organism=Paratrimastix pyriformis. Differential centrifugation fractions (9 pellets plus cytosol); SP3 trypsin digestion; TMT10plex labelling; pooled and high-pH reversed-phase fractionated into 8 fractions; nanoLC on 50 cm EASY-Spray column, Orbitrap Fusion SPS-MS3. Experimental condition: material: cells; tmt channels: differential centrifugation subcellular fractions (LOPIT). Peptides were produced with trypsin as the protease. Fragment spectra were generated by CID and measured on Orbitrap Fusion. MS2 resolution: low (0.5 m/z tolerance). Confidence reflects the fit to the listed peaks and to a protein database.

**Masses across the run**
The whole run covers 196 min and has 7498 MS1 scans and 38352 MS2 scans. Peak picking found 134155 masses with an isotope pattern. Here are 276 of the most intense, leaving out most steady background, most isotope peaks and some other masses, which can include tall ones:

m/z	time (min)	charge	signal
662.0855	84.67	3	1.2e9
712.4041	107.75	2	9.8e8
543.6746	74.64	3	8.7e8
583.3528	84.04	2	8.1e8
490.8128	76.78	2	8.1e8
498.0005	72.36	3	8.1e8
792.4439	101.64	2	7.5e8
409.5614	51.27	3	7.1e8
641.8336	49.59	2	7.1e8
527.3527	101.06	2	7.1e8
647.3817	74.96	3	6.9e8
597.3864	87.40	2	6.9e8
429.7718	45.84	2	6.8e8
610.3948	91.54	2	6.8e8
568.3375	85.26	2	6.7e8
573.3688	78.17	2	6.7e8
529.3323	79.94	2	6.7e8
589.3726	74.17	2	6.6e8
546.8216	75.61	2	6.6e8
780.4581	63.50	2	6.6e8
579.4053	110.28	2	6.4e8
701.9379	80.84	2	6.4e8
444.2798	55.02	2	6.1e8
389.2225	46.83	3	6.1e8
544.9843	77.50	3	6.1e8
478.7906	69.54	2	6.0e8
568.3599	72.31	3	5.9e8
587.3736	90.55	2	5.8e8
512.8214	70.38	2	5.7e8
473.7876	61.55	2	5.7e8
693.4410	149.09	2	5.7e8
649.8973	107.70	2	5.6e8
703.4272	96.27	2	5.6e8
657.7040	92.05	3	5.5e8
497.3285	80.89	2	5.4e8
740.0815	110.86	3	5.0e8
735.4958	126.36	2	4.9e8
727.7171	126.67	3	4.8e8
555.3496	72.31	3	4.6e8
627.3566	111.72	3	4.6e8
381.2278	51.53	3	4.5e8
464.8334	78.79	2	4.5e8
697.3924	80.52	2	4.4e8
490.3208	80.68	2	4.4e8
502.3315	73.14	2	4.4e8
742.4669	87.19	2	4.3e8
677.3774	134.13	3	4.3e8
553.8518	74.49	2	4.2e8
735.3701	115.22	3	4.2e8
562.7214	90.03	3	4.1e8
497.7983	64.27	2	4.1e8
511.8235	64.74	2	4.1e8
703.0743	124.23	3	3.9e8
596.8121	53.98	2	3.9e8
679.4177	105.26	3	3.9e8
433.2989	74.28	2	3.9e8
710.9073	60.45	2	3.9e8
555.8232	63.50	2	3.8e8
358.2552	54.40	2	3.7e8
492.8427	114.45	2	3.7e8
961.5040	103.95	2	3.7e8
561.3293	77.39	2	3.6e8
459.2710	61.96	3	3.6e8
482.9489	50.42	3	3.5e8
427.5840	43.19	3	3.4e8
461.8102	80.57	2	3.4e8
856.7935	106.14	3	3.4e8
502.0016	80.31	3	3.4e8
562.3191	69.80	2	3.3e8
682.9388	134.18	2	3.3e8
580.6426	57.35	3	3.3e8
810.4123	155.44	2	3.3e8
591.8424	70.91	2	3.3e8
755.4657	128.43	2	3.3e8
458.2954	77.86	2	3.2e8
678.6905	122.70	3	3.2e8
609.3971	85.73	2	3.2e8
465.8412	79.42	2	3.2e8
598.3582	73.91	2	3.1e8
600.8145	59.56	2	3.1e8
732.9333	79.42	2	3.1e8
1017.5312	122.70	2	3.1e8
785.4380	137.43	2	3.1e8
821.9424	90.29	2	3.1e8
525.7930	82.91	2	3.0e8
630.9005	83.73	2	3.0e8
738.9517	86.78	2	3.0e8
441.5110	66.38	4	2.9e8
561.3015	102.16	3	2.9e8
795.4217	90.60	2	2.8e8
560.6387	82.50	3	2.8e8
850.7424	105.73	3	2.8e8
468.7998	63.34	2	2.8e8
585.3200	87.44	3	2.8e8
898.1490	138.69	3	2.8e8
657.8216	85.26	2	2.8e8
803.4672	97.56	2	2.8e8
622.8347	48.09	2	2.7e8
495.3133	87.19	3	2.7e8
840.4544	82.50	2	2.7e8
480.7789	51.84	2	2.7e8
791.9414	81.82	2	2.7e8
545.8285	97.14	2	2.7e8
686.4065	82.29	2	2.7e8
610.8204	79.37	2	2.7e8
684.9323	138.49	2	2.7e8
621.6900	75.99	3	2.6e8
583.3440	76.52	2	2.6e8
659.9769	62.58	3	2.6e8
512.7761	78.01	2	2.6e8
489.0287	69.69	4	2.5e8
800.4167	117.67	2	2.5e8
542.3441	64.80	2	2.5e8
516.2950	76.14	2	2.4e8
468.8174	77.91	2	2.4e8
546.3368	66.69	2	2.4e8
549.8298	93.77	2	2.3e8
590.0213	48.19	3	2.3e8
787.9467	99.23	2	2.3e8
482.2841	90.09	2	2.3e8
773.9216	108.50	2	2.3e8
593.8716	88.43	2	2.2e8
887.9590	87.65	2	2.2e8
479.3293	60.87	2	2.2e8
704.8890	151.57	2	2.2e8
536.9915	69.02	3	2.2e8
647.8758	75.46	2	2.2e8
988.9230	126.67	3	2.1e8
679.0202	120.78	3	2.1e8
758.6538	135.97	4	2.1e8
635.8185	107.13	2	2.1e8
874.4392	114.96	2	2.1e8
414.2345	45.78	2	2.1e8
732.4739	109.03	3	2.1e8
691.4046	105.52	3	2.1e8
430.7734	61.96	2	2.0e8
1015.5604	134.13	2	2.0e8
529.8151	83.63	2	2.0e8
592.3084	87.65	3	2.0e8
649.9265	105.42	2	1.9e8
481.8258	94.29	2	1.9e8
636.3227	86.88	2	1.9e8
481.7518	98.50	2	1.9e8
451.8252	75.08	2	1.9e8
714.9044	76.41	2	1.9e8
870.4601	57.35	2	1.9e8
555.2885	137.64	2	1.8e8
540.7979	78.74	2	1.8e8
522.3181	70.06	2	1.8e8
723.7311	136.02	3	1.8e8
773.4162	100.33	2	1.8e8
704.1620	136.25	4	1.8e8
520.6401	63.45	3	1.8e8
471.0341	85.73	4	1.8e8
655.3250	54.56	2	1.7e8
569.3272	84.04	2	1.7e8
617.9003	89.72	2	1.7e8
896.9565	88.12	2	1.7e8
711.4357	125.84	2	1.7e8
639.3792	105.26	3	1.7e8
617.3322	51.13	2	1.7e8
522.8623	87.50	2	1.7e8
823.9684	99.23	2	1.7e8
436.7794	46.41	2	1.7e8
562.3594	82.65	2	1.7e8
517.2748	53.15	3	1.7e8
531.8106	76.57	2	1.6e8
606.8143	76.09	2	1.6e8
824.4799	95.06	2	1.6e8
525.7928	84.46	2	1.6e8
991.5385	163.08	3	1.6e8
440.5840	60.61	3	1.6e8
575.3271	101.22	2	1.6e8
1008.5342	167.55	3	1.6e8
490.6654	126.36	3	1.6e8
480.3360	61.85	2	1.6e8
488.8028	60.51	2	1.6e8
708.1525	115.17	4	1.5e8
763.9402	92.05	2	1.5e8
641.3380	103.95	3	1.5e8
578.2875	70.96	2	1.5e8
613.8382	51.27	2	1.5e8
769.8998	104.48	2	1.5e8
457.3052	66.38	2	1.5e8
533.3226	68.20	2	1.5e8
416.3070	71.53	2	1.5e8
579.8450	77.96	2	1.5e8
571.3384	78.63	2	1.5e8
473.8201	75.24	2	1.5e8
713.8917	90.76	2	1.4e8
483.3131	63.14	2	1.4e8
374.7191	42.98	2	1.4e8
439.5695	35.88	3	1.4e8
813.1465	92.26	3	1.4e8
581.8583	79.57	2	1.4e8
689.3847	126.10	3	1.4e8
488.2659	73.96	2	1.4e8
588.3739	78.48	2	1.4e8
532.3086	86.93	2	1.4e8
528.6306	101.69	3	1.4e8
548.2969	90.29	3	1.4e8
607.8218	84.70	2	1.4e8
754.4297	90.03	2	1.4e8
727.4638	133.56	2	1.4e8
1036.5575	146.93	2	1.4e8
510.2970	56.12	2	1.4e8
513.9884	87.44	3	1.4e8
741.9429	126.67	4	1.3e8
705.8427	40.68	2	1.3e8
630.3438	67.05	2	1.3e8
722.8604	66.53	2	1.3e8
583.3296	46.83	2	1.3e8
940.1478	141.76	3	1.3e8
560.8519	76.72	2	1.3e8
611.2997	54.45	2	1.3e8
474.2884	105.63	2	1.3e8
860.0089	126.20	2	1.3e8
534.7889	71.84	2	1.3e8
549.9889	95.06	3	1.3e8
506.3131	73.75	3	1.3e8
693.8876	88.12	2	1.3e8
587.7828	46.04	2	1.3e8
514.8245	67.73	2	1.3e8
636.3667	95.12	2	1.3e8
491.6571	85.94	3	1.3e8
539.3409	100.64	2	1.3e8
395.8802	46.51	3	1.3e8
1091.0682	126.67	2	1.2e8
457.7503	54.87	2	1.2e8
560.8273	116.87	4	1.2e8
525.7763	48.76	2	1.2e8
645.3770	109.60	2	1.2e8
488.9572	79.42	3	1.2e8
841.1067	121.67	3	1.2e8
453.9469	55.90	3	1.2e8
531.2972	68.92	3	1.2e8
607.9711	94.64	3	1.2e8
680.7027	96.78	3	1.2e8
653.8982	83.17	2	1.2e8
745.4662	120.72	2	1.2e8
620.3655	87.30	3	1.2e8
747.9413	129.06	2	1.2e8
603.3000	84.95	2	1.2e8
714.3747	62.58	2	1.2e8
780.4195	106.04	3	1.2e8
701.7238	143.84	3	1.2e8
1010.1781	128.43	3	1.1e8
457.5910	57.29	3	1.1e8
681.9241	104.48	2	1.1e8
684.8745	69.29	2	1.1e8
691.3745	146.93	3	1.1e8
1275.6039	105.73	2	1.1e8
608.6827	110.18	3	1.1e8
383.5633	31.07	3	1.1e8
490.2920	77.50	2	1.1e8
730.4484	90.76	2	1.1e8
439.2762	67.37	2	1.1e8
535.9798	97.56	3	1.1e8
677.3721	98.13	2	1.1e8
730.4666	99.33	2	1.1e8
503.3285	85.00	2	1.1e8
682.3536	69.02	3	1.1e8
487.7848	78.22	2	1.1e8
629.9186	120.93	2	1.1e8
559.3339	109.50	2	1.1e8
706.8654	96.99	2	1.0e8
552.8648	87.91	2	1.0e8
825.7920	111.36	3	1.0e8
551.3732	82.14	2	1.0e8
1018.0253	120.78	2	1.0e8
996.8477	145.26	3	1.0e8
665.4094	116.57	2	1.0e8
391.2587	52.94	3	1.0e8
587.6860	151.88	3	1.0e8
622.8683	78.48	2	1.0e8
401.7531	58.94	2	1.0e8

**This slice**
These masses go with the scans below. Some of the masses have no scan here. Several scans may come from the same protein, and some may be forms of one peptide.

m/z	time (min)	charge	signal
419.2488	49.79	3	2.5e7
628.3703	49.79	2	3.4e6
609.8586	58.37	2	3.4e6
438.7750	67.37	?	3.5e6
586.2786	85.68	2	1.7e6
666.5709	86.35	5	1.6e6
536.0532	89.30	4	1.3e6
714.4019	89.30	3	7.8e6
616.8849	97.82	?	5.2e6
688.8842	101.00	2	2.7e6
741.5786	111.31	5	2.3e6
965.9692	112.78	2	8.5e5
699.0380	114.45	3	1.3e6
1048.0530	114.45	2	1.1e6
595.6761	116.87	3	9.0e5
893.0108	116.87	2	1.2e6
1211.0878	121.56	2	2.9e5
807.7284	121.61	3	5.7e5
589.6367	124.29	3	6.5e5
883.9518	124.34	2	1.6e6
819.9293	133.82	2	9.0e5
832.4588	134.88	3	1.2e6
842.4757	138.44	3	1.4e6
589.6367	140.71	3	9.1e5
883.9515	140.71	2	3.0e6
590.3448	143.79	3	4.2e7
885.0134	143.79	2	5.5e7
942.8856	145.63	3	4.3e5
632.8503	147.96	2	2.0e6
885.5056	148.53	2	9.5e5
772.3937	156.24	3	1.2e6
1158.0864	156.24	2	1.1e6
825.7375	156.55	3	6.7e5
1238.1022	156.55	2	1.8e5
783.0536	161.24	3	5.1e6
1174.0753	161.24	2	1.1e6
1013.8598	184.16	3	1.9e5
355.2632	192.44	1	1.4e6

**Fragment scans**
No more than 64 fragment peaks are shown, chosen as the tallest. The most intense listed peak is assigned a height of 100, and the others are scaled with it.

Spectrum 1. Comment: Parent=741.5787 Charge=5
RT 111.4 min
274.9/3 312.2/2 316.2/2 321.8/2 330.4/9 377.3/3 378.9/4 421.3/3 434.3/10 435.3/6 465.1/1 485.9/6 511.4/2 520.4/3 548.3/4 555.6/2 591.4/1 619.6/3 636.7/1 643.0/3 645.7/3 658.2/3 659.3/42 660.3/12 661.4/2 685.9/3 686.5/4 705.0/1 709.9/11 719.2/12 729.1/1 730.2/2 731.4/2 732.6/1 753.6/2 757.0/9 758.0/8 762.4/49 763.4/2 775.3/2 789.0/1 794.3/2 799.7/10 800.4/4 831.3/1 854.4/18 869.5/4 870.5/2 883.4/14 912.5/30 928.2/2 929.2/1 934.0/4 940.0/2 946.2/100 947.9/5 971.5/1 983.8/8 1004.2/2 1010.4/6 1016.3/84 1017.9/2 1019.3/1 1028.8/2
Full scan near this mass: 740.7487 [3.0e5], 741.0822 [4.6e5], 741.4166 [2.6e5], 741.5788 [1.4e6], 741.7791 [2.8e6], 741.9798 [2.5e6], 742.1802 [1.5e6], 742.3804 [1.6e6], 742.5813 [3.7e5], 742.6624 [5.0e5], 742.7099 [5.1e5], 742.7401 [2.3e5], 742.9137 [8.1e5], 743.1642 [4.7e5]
Top candidate: [TMT6plex]-FGPQPITSSYEIVEADYVAC[Carbamidomethyl]HHPSYIHK[TMT6plex]
Posterior probability: 99%
Peak identities:
b4++ 330.4
b1 377.3
b2 434.3
b4 659.3
b4 isotope 660.3
y16+++ or b11++ 719.2
y17+++ 757.0
y18+++ 799.7
y19+++ 854.4
b6 869.5
b6 isotope 870.5
y20+++ 883.4
y21+++ 912.5
y22+++ 946.2
y24+++ 1016.3

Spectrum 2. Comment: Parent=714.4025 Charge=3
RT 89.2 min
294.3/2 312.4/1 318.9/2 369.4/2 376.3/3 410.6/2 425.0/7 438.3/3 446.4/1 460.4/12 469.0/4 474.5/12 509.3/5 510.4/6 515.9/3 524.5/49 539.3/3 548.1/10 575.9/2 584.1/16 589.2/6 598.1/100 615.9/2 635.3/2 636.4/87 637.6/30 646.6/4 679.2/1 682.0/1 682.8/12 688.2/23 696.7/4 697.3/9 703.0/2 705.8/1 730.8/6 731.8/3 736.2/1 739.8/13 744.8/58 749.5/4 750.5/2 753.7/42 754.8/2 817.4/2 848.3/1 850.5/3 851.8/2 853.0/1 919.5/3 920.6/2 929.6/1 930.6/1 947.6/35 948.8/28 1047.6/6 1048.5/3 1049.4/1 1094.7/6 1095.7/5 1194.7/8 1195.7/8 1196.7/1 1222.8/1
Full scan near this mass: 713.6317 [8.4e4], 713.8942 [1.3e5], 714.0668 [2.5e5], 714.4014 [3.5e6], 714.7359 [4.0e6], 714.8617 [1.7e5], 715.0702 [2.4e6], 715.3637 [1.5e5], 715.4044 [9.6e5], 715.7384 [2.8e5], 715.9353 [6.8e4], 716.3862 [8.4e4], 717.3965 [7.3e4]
Top candidate: [TMT6plex]-AHAPNQAQFPTIPYK[TMT6plex]
Posterior probability: 99%
Peak identities:
y3++ 318.9
y1 376.3
b6++ 425.0
b2 438.3
b7++ 460.4
y6++ 474.5
b3 509.3
b8++ 524.5
y7++ 548.1
b9++ 598.1
y3 636.4
b10++ 646.6
b11-H2O++ 688.2
b11++ 697.3
y4 749.5
y4 isotope 750.5
b12++ 753.7
y5 850.5
b7 919.5
b7 isotope 920.6
y6 947.6
b8 1047.6
b8 isotope 1048.5
y7 1094.7
b9 1194.7

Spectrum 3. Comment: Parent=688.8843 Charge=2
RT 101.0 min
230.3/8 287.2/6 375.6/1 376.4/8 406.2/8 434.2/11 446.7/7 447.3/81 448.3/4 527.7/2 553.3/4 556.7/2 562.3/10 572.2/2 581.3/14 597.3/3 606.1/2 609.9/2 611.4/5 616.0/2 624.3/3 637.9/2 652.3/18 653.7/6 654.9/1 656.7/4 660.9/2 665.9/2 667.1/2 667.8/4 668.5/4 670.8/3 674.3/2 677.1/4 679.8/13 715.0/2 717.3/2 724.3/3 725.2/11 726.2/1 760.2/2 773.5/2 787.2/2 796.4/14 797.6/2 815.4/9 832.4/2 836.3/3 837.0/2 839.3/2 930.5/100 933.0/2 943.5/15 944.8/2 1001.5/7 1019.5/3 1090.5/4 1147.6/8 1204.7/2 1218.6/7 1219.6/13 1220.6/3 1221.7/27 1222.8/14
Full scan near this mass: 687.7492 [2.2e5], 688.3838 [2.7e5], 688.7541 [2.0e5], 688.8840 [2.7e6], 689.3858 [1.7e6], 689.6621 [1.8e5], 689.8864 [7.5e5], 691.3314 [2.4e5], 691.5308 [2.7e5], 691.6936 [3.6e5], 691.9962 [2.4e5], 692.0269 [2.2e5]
Top candidate: [TMT6plex]-GFFAYDAK[TMT6plex]
Posterior probability: 99%
Peak identities:
b1 287.2
y1 376.4
a2 406.2
b2 434.2
y2 447.3
y2 isotope 448.3
a3 553.3
y3 562.3
b3 581.3
a4 624.3
b4 652.3
precursor-H2O++ 679.8
y4 725.2
y4 isotope 726.2
y5 796.4
y5 isotope 797.6
b5 815.4
b6 930.5
y6 943.5
b7 1001.5
y7 1090.5

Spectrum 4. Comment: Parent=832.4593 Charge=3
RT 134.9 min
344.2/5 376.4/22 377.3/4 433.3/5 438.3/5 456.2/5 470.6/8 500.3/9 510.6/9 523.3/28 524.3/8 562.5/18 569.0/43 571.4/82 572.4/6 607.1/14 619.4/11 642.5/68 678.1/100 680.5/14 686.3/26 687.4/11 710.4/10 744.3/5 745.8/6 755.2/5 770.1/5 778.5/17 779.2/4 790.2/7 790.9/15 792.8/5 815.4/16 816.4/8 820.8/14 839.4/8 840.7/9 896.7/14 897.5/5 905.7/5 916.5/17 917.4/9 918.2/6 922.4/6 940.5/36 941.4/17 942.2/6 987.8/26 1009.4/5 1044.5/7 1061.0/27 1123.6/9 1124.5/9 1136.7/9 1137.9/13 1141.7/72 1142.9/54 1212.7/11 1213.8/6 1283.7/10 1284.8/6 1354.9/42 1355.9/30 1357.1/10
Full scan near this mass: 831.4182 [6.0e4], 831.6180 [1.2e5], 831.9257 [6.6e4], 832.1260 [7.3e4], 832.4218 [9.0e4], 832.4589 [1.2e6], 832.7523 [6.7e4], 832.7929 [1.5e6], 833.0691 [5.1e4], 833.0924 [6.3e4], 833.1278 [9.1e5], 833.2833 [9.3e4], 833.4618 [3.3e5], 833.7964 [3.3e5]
Top candidate: [TMT6plex]-AQAPLETPVFAPGATEYFK[TMT6plex]
Posterior probability: 99%
Peak identities:
y1 376.4
y1 isotope 377.3
b3 500.3
y2 523.3
y2 isotope 524.3
b9++ 569.0
y8++ 571.4
y9++ 607.1
b10++ 642.5
b11++ 678.1
y10++ 680.5
y3 686.3
y3 isotope 687.4
b5 710.4
b13++ 755.2
y12++ 778.5
b14++ 790.9
y4 815.4
y4 isotope 816.4
b6 839.4
b16-H2O++ 896.7
b16++ 905.7
y5 916.5
y5 isotope 917.4
b7-H2O 922.4
b7 940.5
b7 isotope 941.4
y7 1044.5
b18++ 1061.0
y8-H2O 1123.6
y8-NH3 1124.5
b9 1136.7
y8 1141.7
y9 1212.7
y9 isotope 1213.8
b10 1283.7
b10 isotope 1284.8
b11 1354.9
b11 isotope 1355.9

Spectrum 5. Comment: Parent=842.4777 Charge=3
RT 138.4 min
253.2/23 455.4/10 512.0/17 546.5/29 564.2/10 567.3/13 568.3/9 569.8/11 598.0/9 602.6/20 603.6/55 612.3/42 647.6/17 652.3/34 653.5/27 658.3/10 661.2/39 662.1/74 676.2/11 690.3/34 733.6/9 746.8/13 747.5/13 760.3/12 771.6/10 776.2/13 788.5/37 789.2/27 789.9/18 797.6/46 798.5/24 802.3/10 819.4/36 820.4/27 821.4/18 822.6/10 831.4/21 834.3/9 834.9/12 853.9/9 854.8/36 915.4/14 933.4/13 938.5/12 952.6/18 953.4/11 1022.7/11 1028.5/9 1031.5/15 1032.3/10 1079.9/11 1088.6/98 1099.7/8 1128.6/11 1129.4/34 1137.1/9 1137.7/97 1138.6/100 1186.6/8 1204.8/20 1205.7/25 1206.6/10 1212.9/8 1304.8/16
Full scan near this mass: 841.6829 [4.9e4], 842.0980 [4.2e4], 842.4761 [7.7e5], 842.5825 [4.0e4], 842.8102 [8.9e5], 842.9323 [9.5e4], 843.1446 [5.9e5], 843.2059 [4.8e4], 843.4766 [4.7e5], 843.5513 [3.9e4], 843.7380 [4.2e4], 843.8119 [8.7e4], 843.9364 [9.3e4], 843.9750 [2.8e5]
Top candidate: [TMT6plex]-TLAHPC[Carbamidomethyl]LSLVGNTLPVSALVPH
Posterior probability: 99%
Peak identities:
y2 253.2
b6++ 455.4
b7++ 512.0
b9++ 612.3
b4 or y13++ 652.3
b10++ 661.2
b11++ 690.3
b12++ 746.8
b13-H2O++ 788.5
b13++ 797.6
y8 819.4
b14++ 853.9
b18++ 1031.5
b20++ 1137.1
y12 or b9-H2O 1204.8

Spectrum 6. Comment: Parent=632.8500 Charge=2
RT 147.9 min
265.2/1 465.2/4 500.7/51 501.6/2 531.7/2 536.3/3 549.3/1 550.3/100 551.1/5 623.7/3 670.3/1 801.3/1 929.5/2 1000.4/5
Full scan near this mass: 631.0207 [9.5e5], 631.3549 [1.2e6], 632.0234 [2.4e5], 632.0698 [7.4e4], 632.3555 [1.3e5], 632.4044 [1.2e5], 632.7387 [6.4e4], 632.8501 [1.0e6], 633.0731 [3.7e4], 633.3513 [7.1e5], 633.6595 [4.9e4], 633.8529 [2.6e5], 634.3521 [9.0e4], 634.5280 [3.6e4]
Top candidate: [TMT6plex]-INNVMQAVF
Posterior probability: 90%
Peak identities:
precursor-H2O++ 623.7
b4 670.3
b5 801.3
b6 929.5
b7 1000.4

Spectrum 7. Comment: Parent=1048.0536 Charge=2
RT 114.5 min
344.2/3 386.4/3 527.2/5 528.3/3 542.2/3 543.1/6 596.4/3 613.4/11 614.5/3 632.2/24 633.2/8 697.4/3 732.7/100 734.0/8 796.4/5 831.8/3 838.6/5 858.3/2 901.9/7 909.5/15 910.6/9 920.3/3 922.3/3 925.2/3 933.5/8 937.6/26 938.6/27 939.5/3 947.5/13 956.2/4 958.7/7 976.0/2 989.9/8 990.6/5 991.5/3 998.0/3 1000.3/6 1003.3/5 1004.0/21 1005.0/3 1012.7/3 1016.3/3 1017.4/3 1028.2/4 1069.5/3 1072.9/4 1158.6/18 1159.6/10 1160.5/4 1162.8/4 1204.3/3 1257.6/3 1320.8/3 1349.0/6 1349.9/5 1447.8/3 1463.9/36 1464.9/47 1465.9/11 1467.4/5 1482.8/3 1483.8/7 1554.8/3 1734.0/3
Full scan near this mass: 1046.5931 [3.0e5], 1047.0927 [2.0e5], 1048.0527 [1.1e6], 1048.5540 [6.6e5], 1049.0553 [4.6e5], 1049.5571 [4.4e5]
Top candidate: [TMT6plex]-RGVAPQVPQWDPTAC[Carbamidomethyl]IA
Posterior probability: 99%
Peak identities:
b1 386.4
b4-NH3 596.4
b4 613.4
b4 isotope 614.5
y6 632.2
y6 isotope 633.2
b11++ 732.7
b6 838.6
y8 933.5
b7 937.6
b15++ 947.5
y10 1158.6
y10 isotope 1159.6
b9 1162.8
y11 1257.6
a10 1320.8
b11 1463.9
y13 1482.8

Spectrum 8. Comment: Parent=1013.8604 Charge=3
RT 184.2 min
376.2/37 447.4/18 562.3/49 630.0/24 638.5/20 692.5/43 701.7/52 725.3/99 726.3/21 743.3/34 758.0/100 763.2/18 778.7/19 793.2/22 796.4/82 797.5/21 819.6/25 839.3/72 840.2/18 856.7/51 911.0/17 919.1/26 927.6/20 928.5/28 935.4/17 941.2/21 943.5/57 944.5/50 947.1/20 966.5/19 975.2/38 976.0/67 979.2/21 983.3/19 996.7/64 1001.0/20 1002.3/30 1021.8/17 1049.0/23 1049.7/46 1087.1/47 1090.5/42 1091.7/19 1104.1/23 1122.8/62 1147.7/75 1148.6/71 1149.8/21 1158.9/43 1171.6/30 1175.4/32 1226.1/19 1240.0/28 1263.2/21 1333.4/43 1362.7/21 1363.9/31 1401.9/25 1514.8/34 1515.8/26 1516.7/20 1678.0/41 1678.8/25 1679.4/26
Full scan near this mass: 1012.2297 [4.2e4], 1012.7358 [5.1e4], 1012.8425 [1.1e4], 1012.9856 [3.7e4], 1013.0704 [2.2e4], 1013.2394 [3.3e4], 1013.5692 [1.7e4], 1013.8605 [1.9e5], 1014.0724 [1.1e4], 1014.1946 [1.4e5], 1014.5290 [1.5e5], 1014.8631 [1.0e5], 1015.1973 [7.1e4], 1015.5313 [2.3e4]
Compared with scan 3, this peptide measures about 1662.81 Da heavier. Shared peaks include that scan's y1, y2, y3, y4, y5, y6 and y7.
Top candidate: [TMT6plex]-N[Deamidated]TIAIIADETELYSQGFFAYDAK[TMT6plex]
Posterior probability: 95%
Peak identities:
y1 376.2
y2 447.4
y3 562.3
y9++ 638.5
b11-H2O++ 692.5
b11++ 701.7
y4 725.3
y4 isotope 726.3
b5 743.3
b12++ 758.0
y11++ 763.2
y5 796.4
y5 isotope 797.5
b13++ 839.3
b7 927.6
y14++ 935.4
y6 943.5
b15++ 947.1
b16-H2O++ 966.5
b16++ 975.2
b17++ 1049.0
y7 1090.5
y7 isotope 1091.7
b18++ 1122.8
y8 1147.7
b9 1171.6
b20++ 1240.0
y10 1362.7
b12 1514.8
b12 isotope 1515.8
b13 1678.0

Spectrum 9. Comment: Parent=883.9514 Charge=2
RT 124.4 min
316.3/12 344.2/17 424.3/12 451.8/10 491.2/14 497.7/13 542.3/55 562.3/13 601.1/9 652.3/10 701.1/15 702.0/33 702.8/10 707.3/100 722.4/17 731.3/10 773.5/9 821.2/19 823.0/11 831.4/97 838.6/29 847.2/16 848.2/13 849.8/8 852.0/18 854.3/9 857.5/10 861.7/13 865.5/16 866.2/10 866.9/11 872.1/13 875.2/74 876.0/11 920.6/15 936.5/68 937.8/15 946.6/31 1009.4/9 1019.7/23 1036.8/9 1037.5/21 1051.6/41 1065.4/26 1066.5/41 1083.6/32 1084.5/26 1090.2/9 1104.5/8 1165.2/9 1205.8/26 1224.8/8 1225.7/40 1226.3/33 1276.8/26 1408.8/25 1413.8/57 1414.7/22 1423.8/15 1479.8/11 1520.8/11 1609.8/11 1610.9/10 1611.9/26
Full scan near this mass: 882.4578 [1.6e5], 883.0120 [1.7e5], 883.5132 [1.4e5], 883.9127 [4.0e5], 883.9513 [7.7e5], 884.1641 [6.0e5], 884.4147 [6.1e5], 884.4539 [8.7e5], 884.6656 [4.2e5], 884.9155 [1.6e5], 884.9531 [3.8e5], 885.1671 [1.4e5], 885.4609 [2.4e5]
Top candidate: [TMT6plex]-NFAC[Carbamidomethyl]VDQ[Deamidated]TLEALR
Posterior probability: 99%
Peak identities:
a1 316.3
b1 344.2
b2 491.2
b3 562.3
b4 722.4
b5 821.2
y7 831.4
precursor-H2O++ 875.2
b6 936.5
y8 946.6
b7 1065.4
y10 1205.8
y11 1276.8
b10 1408.8
y12 1423.8
b11 1479.8

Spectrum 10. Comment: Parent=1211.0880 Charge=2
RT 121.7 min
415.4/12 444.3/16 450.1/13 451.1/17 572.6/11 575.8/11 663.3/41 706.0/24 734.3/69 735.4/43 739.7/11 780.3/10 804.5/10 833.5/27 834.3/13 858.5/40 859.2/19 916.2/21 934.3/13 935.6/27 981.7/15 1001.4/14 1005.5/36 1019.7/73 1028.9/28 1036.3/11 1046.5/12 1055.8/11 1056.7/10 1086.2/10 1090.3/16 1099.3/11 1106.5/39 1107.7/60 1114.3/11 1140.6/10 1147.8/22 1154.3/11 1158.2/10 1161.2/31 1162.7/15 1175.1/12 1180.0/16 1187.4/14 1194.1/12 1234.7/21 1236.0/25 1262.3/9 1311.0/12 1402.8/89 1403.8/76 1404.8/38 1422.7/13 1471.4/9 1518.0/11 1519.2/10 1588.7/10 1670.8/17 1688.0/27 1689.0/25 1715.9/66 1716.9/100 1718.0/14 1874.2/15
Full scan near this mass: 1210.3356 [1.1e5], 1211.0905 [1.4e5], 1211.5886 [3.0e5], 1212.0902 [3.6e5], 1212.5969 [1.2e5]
Top candidate: SNEIFDPTDPAQTATVANVQFR
Posterior probability: 99%
Peak identities:
b4 444.3
y3 450.1
y5 663.3
y6 734.3
y7 833.5
y16++ 858.5
y17++ 916.2
b9-H2O 1001.4
y9 1005.5
b9 1019.7
b10-NH3 1099.3
y10 1106.5
b11 1187.4
y11 1234.7
y13 1402.8
y13 isotope 1403.8
y14 1518.0
y14 isotope 1519.2
b15 1588.7
b16-NH3 1670.8
b16 1688.0
b16 isotope 1689.0
y16 1715.9

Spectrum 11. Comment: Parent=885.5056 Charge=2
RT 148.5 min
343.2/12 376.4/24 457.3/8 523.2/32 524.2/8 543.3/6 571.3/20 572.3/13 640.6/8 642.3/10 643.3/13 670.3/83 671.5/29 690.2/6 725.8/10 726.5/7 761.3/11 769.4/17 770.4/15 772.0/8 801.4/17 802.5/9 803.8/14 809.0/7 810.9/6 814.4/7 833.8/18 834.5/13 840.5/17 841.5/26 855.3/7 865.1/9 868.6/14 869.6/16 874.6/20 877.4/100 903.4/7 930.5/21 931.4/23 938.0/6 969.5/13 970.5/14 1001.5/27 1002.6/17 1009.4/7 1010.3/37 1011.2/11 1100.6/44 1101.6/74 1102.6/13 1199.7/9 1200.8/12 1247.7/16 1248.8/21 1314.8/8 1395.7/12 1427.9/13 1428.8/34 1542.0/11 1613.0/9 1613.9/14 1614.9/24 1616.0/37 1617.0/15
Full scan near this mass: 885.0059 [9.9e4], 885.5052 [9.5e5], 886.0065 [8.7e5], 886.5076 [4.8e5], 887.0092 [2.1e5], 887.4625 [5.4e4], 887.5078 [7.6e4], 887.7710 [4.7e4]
Top candidate: [TMT6plex]-INNVMQ[Deamidated]AVFFK[TMT6plex]
Posterior probability: 65%
Also possible: [TMT6plex]-INN[Deamidated]VMQAVFFK[TMT6plex] (confidence 25%)
Peak identities for the first candidate:
b1 343.2
y1 376.4
b2 457.3
y2 523.2
y2 isotope 524.2
a3 543.3
b3 571.3
a4 642.3
y3 or b4 670.3
y4 769.4
b5 801.4
b5 isotope 802.5
y5 840.5
precursor-NH3++ 877.4
b6 930.5
y6 969.5
b7 1001.5
b7 isotope 1002.6
y7 1100.6
y8 1199.7
b9 1247.7

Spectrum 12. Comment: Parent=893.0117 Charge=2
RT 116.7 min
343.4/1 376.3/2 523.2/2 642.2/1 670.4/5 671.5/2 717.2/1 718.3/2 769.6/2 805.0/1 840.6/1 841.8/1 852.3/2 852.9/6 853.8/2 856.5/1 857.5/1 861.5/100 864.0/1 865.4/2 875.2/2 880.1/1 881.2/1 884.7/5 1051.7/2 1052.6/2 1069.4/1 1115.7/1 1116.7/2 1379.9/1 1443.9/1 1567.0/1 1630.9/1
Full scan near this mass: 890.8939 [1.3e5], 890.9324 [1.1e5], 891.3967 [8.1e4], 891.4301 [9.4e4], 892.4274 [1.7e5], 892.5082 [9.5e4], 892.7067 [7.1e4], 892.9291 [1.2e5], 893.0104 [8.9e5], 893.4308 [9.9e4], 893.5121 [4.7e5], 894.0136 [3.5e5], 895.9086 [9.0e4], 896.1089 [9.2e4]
Top candidate: [TMT6plex]-INNVM[Oxidation]QAVFFK[TMT6plex]
Posterior probability: 90%
Peak identities:
y1 376.3
y2 523.2

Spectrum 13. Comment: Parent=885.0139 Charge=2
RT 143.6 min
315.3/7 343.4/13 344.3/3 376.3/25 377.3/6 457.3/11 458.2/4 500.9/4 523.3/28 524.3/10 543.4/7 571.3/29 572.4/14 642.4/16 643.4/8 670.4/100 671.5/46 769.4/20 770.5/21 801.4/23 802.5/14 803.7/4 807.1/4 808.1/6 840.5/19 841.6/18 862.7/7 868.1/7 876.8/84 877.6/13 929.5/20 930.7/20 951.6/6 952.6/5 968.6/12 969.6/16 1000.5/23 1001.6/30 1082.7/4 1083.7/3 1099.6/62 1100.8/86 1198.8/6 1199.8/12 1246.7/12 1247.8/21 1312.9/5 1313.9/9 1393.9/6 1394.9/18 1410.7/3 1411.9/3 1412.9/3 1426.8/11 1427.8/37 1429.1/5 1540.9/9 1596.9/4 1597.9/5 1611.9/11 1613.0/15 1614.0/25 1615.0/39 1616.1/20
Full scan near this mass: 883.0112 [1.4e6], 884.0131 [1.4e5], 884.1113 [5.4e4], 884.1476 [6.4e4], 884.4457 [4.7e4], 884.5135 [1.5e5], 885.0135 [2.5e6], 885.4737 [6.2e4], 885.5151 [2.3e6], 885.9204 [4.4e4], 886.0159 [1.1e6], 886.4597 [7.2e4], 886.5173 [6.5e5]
Compared with scan 6, this peptide measures about 504.33 Da heavier. The peaks in common include that scan's b5, b6 and b7.
Top candidate: [TMT6plex]-INNVMQAVFFK[TMT6plex]
Posterior probability: 99%
Peak identities:
a1 315.3
b1 343.4
y1 376.3
y1 isotope 377.3
b2 457.3
b2 isotope 458.2
y2 523.3
y2 isotope 524.3
a3 543.4
b3 571.3
b3 isotope 572.4
a4 642.4
y3 or b4 670.4
y4 769.4
b5 801.4
b5 isotope 802.5
y5 840.5
precursor-NH3++ 876.8
b6 929.5
y6-NH3 951.6
y6 968.6
b7 1000.5
y7 1099.6
y8 1198.8
b9 1246.7
b10 1393.9
y10 1426.8

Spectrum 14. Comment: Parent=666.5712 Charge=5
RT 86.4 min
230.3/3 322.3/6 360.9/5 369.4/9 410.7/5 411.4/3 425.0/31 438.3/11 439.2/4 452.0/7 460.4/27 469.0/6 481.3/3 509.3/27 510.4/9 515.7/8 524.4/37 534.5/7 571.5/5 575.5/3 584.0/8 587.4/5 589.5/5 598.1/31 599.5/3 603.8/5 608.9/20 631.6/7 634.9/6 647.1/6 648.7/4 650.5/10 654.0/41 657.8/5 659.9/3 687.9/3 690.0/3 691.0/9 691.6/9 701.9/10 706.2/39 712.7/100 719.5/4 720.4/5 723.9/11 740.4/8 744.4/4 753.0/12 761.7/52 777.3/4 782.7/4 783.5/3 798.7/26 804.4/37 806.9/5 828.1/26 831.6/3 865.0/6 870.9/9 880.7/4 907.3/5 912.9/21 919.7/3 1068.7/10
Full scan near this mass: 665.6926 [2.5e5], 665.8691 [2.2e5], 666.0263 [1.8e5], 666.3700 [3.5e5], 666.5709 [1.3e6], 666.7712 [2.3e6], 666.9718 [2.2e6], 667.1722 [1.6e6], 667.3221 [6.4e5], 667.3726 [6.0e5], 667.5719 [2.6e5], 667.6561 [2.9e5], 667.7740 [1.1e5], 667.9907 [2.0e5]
Relative to scan 2, the neutral mass is about 1187.63 Da heavier. Shared peaks include that scan's b2, b3, b6++, b7, b7++ and b8++. Shifted by that mass, divided by the ion's charge: that scan's y3++ to 912.9 (y11++ here).
Top candidate: [TMT6plex]-AHAPNQAQFPTIPYK[TMT6plex]PK[TMT6plex]PGM[Oxidation]EFR
Posterior probability: 98%
Peak identities:
y2 322.3
b6++ 425.0
b2 438.3
b2 isotope 439.2
b7++ 460.4
a3 481.3
b3 509.3
b3 isotope 510.4
b8++ 524.4
b9++ or y4 598.1
y11+++ 608.9
y14+++ 712.7
b5 720.4
y15+++ 761.7
y16+++ 804.4
y17+++ 828.1
y18+++ 870.9
y11++ 912.9
b7 919.7

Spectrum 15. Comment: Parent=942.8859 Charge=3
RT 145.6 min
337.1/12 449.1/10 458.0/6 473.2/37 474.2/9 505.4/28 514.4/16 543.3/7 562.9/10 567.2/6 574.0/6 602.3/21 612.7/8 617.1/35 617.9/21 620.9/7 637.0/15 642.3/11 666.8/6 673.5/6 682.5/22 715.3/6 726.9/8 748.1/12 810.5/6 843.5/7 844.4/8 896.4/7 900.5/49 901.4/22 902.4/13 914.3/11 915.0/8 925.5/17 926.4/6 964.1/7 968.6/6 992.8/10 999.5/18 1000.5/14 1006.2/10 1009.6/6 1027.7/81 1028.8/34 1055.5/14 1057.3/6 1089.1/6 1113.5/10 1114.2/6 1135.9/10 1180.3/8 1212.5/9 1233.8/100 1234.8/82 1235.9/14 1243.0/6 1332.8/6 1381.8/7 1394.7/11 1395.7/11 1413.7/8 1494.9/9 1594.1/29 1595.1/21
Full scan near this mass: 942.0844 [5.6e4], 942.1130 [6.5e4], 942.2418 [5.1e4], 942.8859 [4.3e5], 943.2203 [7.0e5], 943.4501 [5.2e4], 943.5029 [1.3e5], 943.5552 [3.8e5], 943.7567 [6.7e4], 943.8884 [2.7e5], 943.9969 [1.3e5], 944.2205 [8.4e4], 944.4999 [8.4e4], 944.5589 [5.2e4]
Top candidate: [TMT6plex]-LSLVGNTLPVSALVPHVGGALPTATGR
Posterior probability: 99%
Peak identities:
y5 505.4
b8++ 514.4
b3 543.3
y6 602.3
b10++ 612.7
y13++ 617.1
b4 642.3
y14++ 666.8
y7 715.3
b13++ 748.1
y9 843.5
y10 900.5
y10 isotope 901.4
b16++ 915.0
b17++ 964.1
b18++ 992.8
y11 999.5
y11 isotope 1000.5
b8-H2O 1009.6
b8 1027.7
b8 isotope 1028.8
b21++ 1113.5
b23++ 1212.5
y13 1233.8
y13 isotope 1234.8
y26++ 1243.0
y14 1332.8
b12 1381.8
b13 1494.9
b14 1594.1
b14 isotope 1595.1

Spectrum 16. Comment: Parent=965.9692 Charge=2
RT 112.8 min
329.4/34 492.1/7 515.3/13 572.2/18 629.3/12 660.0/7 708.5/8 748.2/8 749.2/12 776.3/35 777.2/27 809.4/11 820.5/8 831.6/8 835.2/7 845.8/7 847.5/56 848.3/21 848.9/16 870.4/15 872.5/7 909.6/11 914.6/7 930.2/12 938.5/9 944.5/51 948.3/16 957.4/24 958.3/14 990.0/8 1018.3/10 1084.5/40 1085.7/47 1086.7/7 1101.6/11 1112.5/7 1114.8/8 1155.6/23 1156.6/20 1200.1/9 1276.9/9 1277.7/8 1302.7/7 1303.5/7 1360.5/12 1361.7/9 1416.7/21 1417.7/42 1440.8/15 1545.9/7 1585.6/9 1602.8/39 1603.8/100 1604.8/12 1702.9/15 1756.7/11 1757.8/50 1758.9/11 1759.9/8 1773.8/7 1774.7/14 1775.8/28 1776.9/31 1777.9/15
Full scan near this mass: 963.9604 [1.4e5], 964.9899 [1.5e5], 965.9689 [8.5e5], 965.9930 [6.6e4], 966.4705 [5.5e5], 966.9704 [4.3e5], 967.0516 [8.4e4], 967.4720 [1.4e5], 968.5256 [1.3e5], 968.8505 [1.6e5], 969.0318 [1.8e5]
Top candidate: [TMT6plex]-VWGGFAPTC[Carbamidomethyl]AYTTDR
Posterior probability: 99%
Peak identities:
b1 329.4
y4 492.1
b2 515.3
b3 572.2
b4 629.3
b5 776.3
b6 847.5
b6 isotope 848.3
b7 944.5
y9 1084.5
y10 1155.6
y10 isotope 1156.6
b10 1276.9
y11 1302.7
y11 isotope 1303.5
y13 1416.7
y14 1602.8
b14 1756.7

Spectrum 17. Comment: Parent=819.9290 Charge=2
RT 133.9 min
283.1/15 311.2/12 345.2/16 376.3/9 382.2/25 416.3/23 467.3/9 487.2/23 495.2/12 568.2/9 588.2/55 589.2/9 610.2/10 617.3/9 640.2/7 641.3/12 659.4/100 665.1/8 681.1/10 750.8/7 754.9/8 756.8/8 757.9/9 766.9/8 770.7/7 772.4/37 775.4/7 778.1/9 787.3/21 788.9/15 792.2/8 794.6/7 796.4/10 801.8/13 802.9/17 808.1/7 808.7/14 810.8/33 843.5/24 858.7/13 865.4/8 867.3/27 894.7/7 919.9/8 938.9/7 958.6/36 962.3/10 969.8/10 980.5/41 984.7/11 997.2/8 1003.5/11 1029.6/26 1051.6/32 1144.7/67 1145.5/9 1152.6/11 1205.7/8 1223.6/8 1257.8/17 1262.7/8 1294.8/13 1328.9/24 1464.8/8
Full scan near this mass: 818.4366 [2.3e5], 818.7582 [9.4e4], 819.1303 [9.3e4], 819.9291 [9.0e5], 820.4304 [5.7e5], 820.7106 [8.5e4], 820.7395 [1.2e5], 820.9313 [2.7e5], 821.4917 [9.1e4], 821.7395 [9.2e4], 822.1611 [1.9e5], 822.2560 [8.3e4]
Top candidate: FYAIDADAIATAAGLR
Posterior probability: 99%
Peak identities:
a2 283.1
b2 311.2
y3 345.2
b3 382.2
y4 416.3
a4 467.3
y5 487.2
b4 495.2
y6 588.2
y6 isotope 589.2
b5 610.2
y7 659.4
y14++ 665.1
y8 772.4
b7 796.4
precursor-H2O++ 810.8
y9 843.5
b8 867.3
y10 958.6
b9 980.5
y11 1029.6
b10 1051.6
y12 1144.7
y12 isotope 1145.5
b11 1152.6
b12-H2O 1205.7
b12 1223.6
y13 1257.8
y14 1328.9
b15 1464.8

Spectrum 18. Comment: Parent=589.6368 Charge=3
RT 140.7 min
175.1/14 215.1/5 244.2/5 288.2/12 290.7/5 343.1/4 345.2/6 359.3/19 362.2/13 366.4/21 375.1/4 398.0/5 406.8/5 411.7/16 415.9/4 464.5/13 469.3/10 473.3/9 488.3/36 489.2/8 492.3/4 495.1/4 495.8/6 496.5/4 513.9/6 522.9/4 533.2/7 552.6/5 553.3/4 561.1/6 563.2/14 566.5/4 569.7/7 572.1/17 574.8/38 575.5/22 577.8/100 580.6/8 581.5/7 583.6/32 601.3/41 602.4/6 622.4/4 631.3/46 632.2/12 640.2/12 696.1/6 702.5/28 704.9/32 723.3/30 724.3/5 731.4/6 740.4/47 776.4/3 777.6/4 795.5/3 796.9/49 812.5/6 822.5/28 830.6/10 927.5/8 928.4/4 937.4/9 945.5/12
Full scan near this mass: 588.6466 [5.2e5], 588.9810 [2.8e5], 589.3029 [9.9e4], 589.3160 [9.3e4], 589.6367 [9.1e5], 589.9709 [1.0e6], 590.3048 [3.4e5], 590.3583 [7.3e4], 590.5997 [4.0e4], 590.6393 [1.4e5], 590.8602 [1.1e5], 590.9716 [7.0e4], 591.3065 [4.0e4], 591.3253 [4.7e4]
Top candidate: [TMT6plex]-N[Deamidated]FAC[Carbamidomethyl]VDQTLEALR
Posterior probability: 99%
Peak identities:
y1 175.1
y2 288.2
b1 345.2
y3 359.3
b4++ 362.2
b5++ 411.7
y7++ 415.9
b6++ 469.3
y8++ 473.3
y4 488.3
y4 isotope 489.2
b2 492.3
y9++ 522.9
b7++ 533.2
b3 563.2
b8-H2O++ 574.8
y5 601.3
y5 isotope 602.4
b9-H2O++ 631.3
b9++ 640.2
y6 702.5
b10++ 704.9
b4 723.3
b4 isotope 724.3
b11-H2O++ 731.4
b11++ 740.4
b12++ 796.9
y7-H2O 812.5
b5 822.5
y7 830.6
y8-H2O 927.5
y8-H2O isotope 928.4
b6 937.4
y8 945.5

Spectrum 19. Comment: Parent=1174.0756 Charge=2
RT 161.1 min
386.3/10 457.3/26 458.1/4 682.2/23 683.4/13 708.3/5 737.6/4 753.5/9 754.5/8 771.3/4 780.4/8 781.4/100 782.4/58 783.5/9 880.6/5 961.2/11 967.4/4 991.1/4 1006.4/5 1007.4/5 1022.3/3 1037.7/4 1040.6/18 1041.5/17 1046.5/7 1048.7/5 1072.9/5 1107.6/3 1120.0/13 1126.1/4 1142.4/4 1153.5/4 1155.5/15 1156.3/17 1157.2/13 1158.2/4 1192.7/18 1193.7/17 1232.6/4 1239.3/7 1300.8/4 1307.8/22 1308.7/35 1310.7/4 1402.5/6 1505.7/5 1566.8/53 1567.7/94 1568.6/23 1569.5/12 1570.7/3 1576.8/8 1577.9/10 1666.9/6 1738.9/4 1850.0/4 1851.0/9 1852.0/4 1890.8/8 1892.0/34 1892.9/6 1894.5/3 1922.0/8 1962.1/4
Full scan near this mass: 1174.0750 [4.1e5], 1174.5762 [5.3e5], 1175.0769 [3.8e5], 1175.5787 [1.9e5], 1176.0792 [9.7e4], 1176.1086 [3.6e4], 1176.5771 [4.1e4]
Top candidate: [TMT6plex]-GVAPQVPQWDPTAC[Carbamidomethyl]IAC[Carbamidomethyl]TF
Posterior probability: 99%
Peak identities:
b2 386.3
b3 457.3
b3 isotope 458.1
b5 682.2
b5 isotope 683.4
a6 or y6-H2O 753.5
y6 771.3
b6 781.4
b6 isotope 782.4
y9 1040.6
y10 1155.5
b9 1192.7
b9 isotope 1193.7
b10 1307.8
b12 1505.7
y13 1566.8
b13 1576.8
b15 1850.0
y16 1890.8
y17 1962.1

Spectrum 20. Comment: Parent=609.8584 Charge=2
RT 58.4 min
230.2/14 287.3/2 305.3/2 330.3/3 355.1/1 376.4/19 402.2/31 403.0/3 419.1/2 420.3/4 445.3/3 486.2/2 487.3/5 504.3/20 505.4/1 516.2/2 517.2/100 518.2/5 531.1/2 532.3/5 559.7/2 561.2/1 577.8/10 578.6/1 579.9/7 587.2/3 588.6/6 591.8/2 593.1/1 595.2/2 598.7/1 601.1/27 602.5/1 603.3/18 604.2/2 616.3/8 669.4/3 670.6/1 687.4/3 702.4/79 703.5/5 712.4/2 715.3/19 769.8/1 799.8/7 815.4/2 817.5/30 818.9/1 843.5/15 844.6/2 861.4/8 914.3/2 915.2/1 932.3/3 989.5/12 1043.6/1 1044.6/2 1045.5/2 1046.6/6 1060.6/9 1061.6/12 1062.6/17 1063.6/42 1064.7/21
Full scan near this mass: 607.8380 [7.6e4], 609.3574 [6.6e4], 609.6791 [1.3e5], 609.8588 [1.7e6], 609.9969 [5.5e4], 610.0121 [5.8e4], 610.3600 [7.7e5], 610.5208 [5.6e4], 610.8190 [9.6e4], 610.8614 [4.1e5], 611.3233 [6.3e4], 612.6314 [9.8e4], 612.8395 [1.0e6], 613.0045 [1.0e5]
Top candidate: [TMT6plex]-GDDVVQK[TMT6plex]
Posterior probability: 99%
Peak identities:
b1 287.3
y1 376.4
b2 402.2
b2 isotope 403.0
y2-H2O 486.2
y2-NH3 487.3
y2 504.3
y2 isotope 505.4
b3 517.2
b3 isotope 518.2
precursor-H2O++ 601.1
y3 603.3
y3 isotope 604.2
b4 616.3
a5 687.4
y4 702.4
y4 isotope 703.5
b5 715.3
y5 817.5
b6 843.5
b6 isotope 844.6

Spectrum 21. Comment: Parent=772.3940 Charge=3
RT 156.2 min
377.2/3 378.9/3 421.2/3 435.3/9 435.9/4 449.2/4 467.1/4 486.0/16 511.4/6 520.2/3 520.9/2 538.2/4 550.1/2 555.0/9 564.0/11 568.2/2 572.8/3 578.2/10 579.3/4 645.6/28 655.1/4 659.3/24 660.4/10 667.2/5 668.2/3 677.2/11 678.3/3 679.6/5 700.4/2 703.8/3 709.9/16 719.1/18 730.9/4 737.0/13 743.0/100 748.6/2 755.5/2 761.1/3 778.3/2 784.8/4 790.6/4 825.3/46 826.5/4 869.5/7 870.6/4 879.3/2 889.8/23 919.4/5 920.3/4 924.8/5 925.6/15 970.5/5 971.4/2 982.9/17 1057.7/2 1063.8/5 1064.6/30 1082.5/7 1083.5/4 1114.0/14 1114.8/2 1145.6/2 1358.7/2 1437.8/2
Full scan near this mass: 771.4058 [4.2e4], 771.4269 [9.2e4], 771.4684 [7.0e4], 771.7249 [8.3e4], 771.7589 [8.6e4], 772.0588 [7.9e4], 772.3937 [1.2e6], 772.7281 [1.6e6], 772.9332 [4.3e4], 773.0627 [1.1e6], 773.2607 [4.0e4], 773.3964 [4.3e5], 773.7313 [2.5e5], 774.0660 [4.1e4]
Compared with scan 1, this peptide measures about 1388.70 Da lighter. Recurring here: scan 1's b1, b4 and b6.
Top candidate: [TMT6plex]-FGPQPITSSYEIVEADYVA
Posterior probability: 90%
Peak identities:
b1 377.2
b6++ 435.3
y4-H2O 449.2
y4 467.1
b7++ 486.0
y5 538.2
b9-H2O++ 564.0
b9++ 572.8
b10-H2O++ 645.6
b4 659.3
b4 isotope 660.4
y6 667.2
y6 isotope 668.2
b11-H2O++ 709.9
b11++ 719.1
b18+++ 743.0
b13++ 825.3
b6 869.5
b6 isotope 870.6
y8 879.3
b14++ 889.8
b7 970.5
b7 isotope 971.4
b16++ 982.9
b8 1057.7
b18++ 1114.0

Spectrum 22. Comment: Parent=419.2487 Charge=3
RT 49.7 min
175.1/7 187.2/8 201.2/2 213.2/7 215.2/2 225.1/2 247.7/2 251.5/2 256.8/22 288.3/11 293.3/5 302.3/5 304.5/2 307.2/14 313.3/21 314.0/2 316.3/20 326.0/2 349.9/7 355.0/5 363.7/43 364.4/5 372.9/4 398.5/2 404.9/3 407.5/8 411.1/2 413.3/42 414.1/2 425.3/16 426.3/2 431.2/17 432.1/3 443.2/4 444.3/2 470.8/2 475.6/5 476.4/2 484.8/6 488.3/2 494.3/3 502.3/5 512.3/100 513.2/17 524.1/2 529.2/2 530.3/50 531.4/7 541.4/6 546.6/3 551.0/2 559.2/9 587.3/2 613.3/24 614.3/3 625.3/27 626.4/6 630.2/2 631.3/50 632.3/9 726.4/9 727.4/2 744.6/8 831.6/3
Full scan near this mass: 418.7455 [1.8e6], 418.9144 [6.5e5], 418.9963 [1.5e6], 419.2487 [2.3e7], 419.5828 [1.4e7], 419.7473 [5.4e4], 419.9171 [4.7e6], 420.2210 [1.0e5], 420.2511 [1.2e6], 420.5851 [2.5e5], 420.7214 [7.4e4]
Top candidate: [TMT6plex]-SGGVTISHLR
Posterior probability: 99%
Peak identities:
y1 175.1
y3++ 213.2
y4++ 256.8
y2 288.3
b5-H2O++ 307.2
y5++ 313.3
b5++ 316.3
y6++ 363.7
b6++ 372.9
y3 425.3
y3 isotope 426.3
b3 431.2
b3 isotope 432.1
b8++ 484.8
y4-H2O 494.3
a4 502.3
y4 512.3
y4 isotope 513.2
b4 530.3
b4 isotope 531.4
b9++ 541.4
b5-H2O 613.3
b5-H2O isotope 614.3
y5 625.3
y5 isotope 626.4
b5 631.3
b5 isotope 632.3
y6 726.4
y6 isotope 727.4
b6 744.6
b7 831.6

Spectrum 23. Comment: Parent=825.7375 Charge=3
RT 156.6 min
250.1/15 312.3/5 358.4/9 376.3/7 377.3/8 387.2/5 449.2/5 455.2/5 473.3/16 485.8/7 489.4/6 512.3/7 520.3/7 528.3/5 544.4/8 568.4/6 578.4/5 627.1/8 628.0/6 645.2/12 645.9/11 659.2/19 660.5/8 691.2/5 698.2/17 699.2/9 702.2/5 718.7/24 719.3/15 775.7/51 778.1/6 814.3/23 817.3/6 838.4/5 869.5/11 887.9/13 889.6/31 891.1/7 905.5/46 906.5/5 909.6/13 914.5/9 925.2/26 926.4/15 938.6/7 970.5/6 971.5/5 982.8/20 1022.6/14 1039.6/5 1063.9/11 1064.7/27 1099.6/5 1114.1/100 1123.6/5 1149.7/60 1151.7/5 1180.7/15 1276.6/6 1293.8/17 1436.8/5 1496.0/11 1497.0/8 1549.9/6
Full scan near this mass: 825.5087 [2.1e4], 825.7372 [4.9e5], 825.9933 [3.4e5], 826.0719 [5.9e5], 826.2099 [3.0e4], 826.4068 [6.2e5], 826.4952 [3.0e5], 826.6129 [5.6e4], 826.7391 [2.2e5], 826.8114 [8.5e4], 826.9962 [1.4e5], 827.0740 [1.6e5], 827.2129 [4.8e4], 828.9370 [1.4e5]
Compared with scan 21, this peptide measures about 160.03 Da heavier. The peaks in common include that scan's b1, b4, b6, b7, b11++, b14++ and b16++. Moved by the same mass: that scan's y4 to 627.1 (y5 here), y5 to 698.2 (y6 here).
Top candidate: [TMT6plex]-FGPQPITSSYEIVEADYVAC[Carbamidomethyl]
Posterior probability: 90%
Peak identities:
y2 250.1
b1 377.3
y4 512.3
y5 627.1
b10-H2O++ 645.2
b4 659.2
y6 698.2
y6 isotope 699.2
b11++ 718.7
b12++ 775.7
b6 869.5
b14++ 889.6
b15++ 925.2
y8 926.4
b7 970.5
b16++ 982.8
b17++ 1063.9
b11 1436.8
b12 1549.9

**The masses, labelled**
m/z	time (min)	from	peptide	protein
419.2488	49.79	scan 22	[TMT6plex]-SGGVTISHLR	Pyruvate:ferredoxin oxidoreductase (A0ABQ8U3W5)
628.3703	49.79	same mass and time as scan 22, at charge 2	[TMT6plex]-SGGVTISHLR	Pyruvate:ferredoxin oxidoreductase (A0ABQ8U3W5)
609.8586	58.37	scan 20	[TMT6plex]-GDDVVQK[TMT6plex]	Pyruvate:ferredoxin oxidoreductase (A0ABQ8U3W5)
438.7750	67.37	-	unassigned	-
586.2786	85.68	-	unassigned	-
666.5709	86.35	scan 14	[TMT6plex]-AHAPNQAQFPTIPYK[TMT6plex]PK[TMT6plex]PGM[Oxidation]EFR	Pyruvate:ferredoxin oxidoreductase (A0ABQ8U3W5)
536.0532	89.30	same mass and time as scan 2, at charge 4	[TMT6plex]-AHAPNQAQFPTIPYK[TMT6plex]	Pyruvate:ferredoxin oxidoreductase (A0ABQ8U3W5)
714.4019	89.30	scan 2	[TMT6plex]-AHAPNQAQFPTIPYK[TMT6plex]	Pyruvate:ferredoxin oxidoreductase (A0ABQ8U3W5)
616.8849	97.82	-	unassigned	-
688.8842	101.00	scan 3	[TMT6plex]-GFFAYDAK[TMT6plex]	Pyruvate:ferredoxin oxidoreductase (A0ABQ8U3W5)
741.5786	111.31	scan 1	[TMT6plex]-FGPQPITSSYEIVEADYVAC[Carbamidomethyl]HHPSYIHK[TMT6plex]	Pyruvate:ferredoxin oxidoreductase (A0ABQ8U3W5)
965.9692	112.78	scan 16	[TMT6plex]-VWGGFAPTC[Carbamidomethyl]AYTTDR	Pyruvate:ferredoxin oxidoreductase (A0ABQ8U3W5)
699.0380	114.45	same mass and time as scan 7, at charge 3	[TMT6plex]-RGVAPQVPQWDPTAC[Carbamidomethyl]IA	Pyruvate:ferredoxin oxidoreductase (A0ABQ8U3W5)
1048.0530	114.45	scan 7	[TMT6plex]-RGVAPQVPQWDPTAC[Carbamidomethyl]IA	Pyruvate:ferredoxin oxidoreductase (A0ABQ8U3W5)
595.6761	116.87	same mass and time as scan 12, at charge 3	[TMT6plex]-INNVM[Oxidation]QAVFFK[TMT6plex]	Pyruvate:ferredoxin oxidoreductase (A0ABQ8U3W5)
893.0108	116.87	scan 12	[TMT6plex]-INNVM[Oxidation]QAVFFK[TMT6plex]	Pyruvate:ferredoxin oxidoreductase (A0ABQ8U3W5)
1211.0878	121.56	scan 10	SNEIFDPTDPAQTATVANVQFR	Pyruvate:ferredoxin oxidoreductase (A0ABQ8U3W5)
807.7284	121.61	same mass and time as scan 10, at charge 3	SNEIFDPTDPAQTATVANVQFR	Pyruvate:ferredoxin oxidoreductase (A0ABQ8U3W5)
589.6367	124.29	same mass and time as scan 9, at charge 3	[TMT6plex]-NFAC[Carbamidomethyl]VDQ[Deamidated]TLEALR	Pyruvate:ferredoxin oxidoreductase (A0ABQ8U3W5)
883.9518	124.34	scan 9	[TMT6plex]-NFAC[Carbamidomethyl]VDQ[Deamidated]TLEALR	Pyruvate:ferredoxin oxidoreductase (A0ABQ8U3W5)
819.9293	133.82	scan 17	FYAIDADAIATAAGLR	Pyruvate:ferredoxin oxidoreductase (A0ABQ8U3W5)
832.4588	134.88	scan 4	[TMT6plex]-AQAPLETPVFAPGATEYFK[TMT6plex]	Pyruvate:ferredoxin oxidoreductase (A0ABQ8U3W5)
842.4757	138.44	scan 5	[TMT6plex]-TLAHPC[Carbamidomethyl]LSLVGNTLPVSALVPH	Pyruvate:ferredoxin oxidoreductase (A0ABQ8U3W5)
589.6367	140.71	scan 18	[TMT6plex]-N[Deamidated]FAC[Carbamidomethyl]VDQTLEALR	Pyruvate:ferredoxin oxidoreductase (A0ABQ8U3W5)
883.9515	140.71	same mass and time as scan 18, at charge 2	[TMT6plex]-N[Deamidated]FAC[Carbamidomethyl]VDQTLEALR	Pyruvate:ferredoxin oxidoreductase (A0ABQ8U3W5)
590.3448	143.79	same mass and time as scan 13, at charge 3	[TMT6plex]-INNVMQAVFFK[TMT6plex]	Pyruvate:ferredoxin oxidoreductase (A0ABQ8U3W5)
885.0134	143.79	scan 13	[TMT6plex]-INNVMQAVFFK[TMT6plex]	Pyruvate:ferredoxin oxidoreductase (A0ABQ8U3W5)
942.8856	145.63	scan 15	[TMT6plex]-LSLVGNTLPVSALVPHVGGALPTATGR	Pyruvate:ferredoxin oxidoreductase (A0ABQ8U3W5)
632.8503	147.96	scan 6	[TMT6plex]-INNVMQAVF	Pyruvate:ferredoxin oxidoreductase (A0ABQ8U3W5)
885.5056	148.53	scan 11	[TMT6plex]-INNVMQ[Deamidated]AVFFK[TMT6plex] (site uncertain)	Pyruvate:ferredoxin oxidoreductase (A0ABQ8U3W5)
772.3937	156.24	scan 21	[TMT6plex]-FGPQPITSSYEIVEADYVA	Pyruvate:ferredoxin oxidoreductase (A0ABQ8U3W5)
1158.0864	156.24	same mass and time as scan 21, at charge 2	[TMT6plex]-FGPQPITSSYEIVEADYVA	Pyruvate:ferredoxin oxidoreductase (A0ABQ8U3W5)
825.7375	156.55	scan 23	[TMT6plex]-FGPQPITSSYEIVEADYVAC[Carbamidomethyl]	Pyruvate:ferredoxin oxidoreductase (A0ABQ8U3W5)
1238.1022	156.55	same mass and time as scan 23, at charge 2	[TMT6plex]-FGPQPITSSYEIVEADYVAC[Carbamidomethyl]	Pyruvate:ferredoxin oxidoreductase (A0ABQ8U3W5)
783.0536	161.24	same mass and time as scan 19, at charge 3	[TMT6plex]-GVAPQVPQWDPTAC[Carbamidomethyl]IAC[Carbamidomethyl]TF	Pyruvate:ferredoxin oxidoreductase (A0ABQ8U3W5)
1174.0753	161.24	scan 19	[TMT6plex]-GVAPQVPQWDPTAC[Carbamidomethyl]IAC[Carbamidomethyl]TF	Pyruvate:ferredoxin oxidoreductase (A0ABQ8U3W5)
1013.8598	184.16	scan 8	[TMT6plex]-N[Deamidated]TIAIIADETELYSQGFFAYDAK[TMT6plex]	Pyruvate:ferredoxin oxidoreductase (A0ABQ8U3W5)
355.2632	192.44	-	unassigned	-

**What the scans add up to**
- Scans 1, 2, 3, 4, 5, 6, 7, 8, 9, 10, 11, 12, 13, 14, 15, 16, 17, 18, 19, 20, 21, 22 and 23: 20 peptides of Pyruvate:ferredoxin oxidoreductase (PAPYR_12211, A0ABQ8U3W5). These scans cover residues 1151-1173, 1175-1212, 1256-1271, 1274-1284, 1310-1329, 1338-1389, 1393-1412, 1433-1455, 1505-1526 and 1567-1581 of its 1870 residues.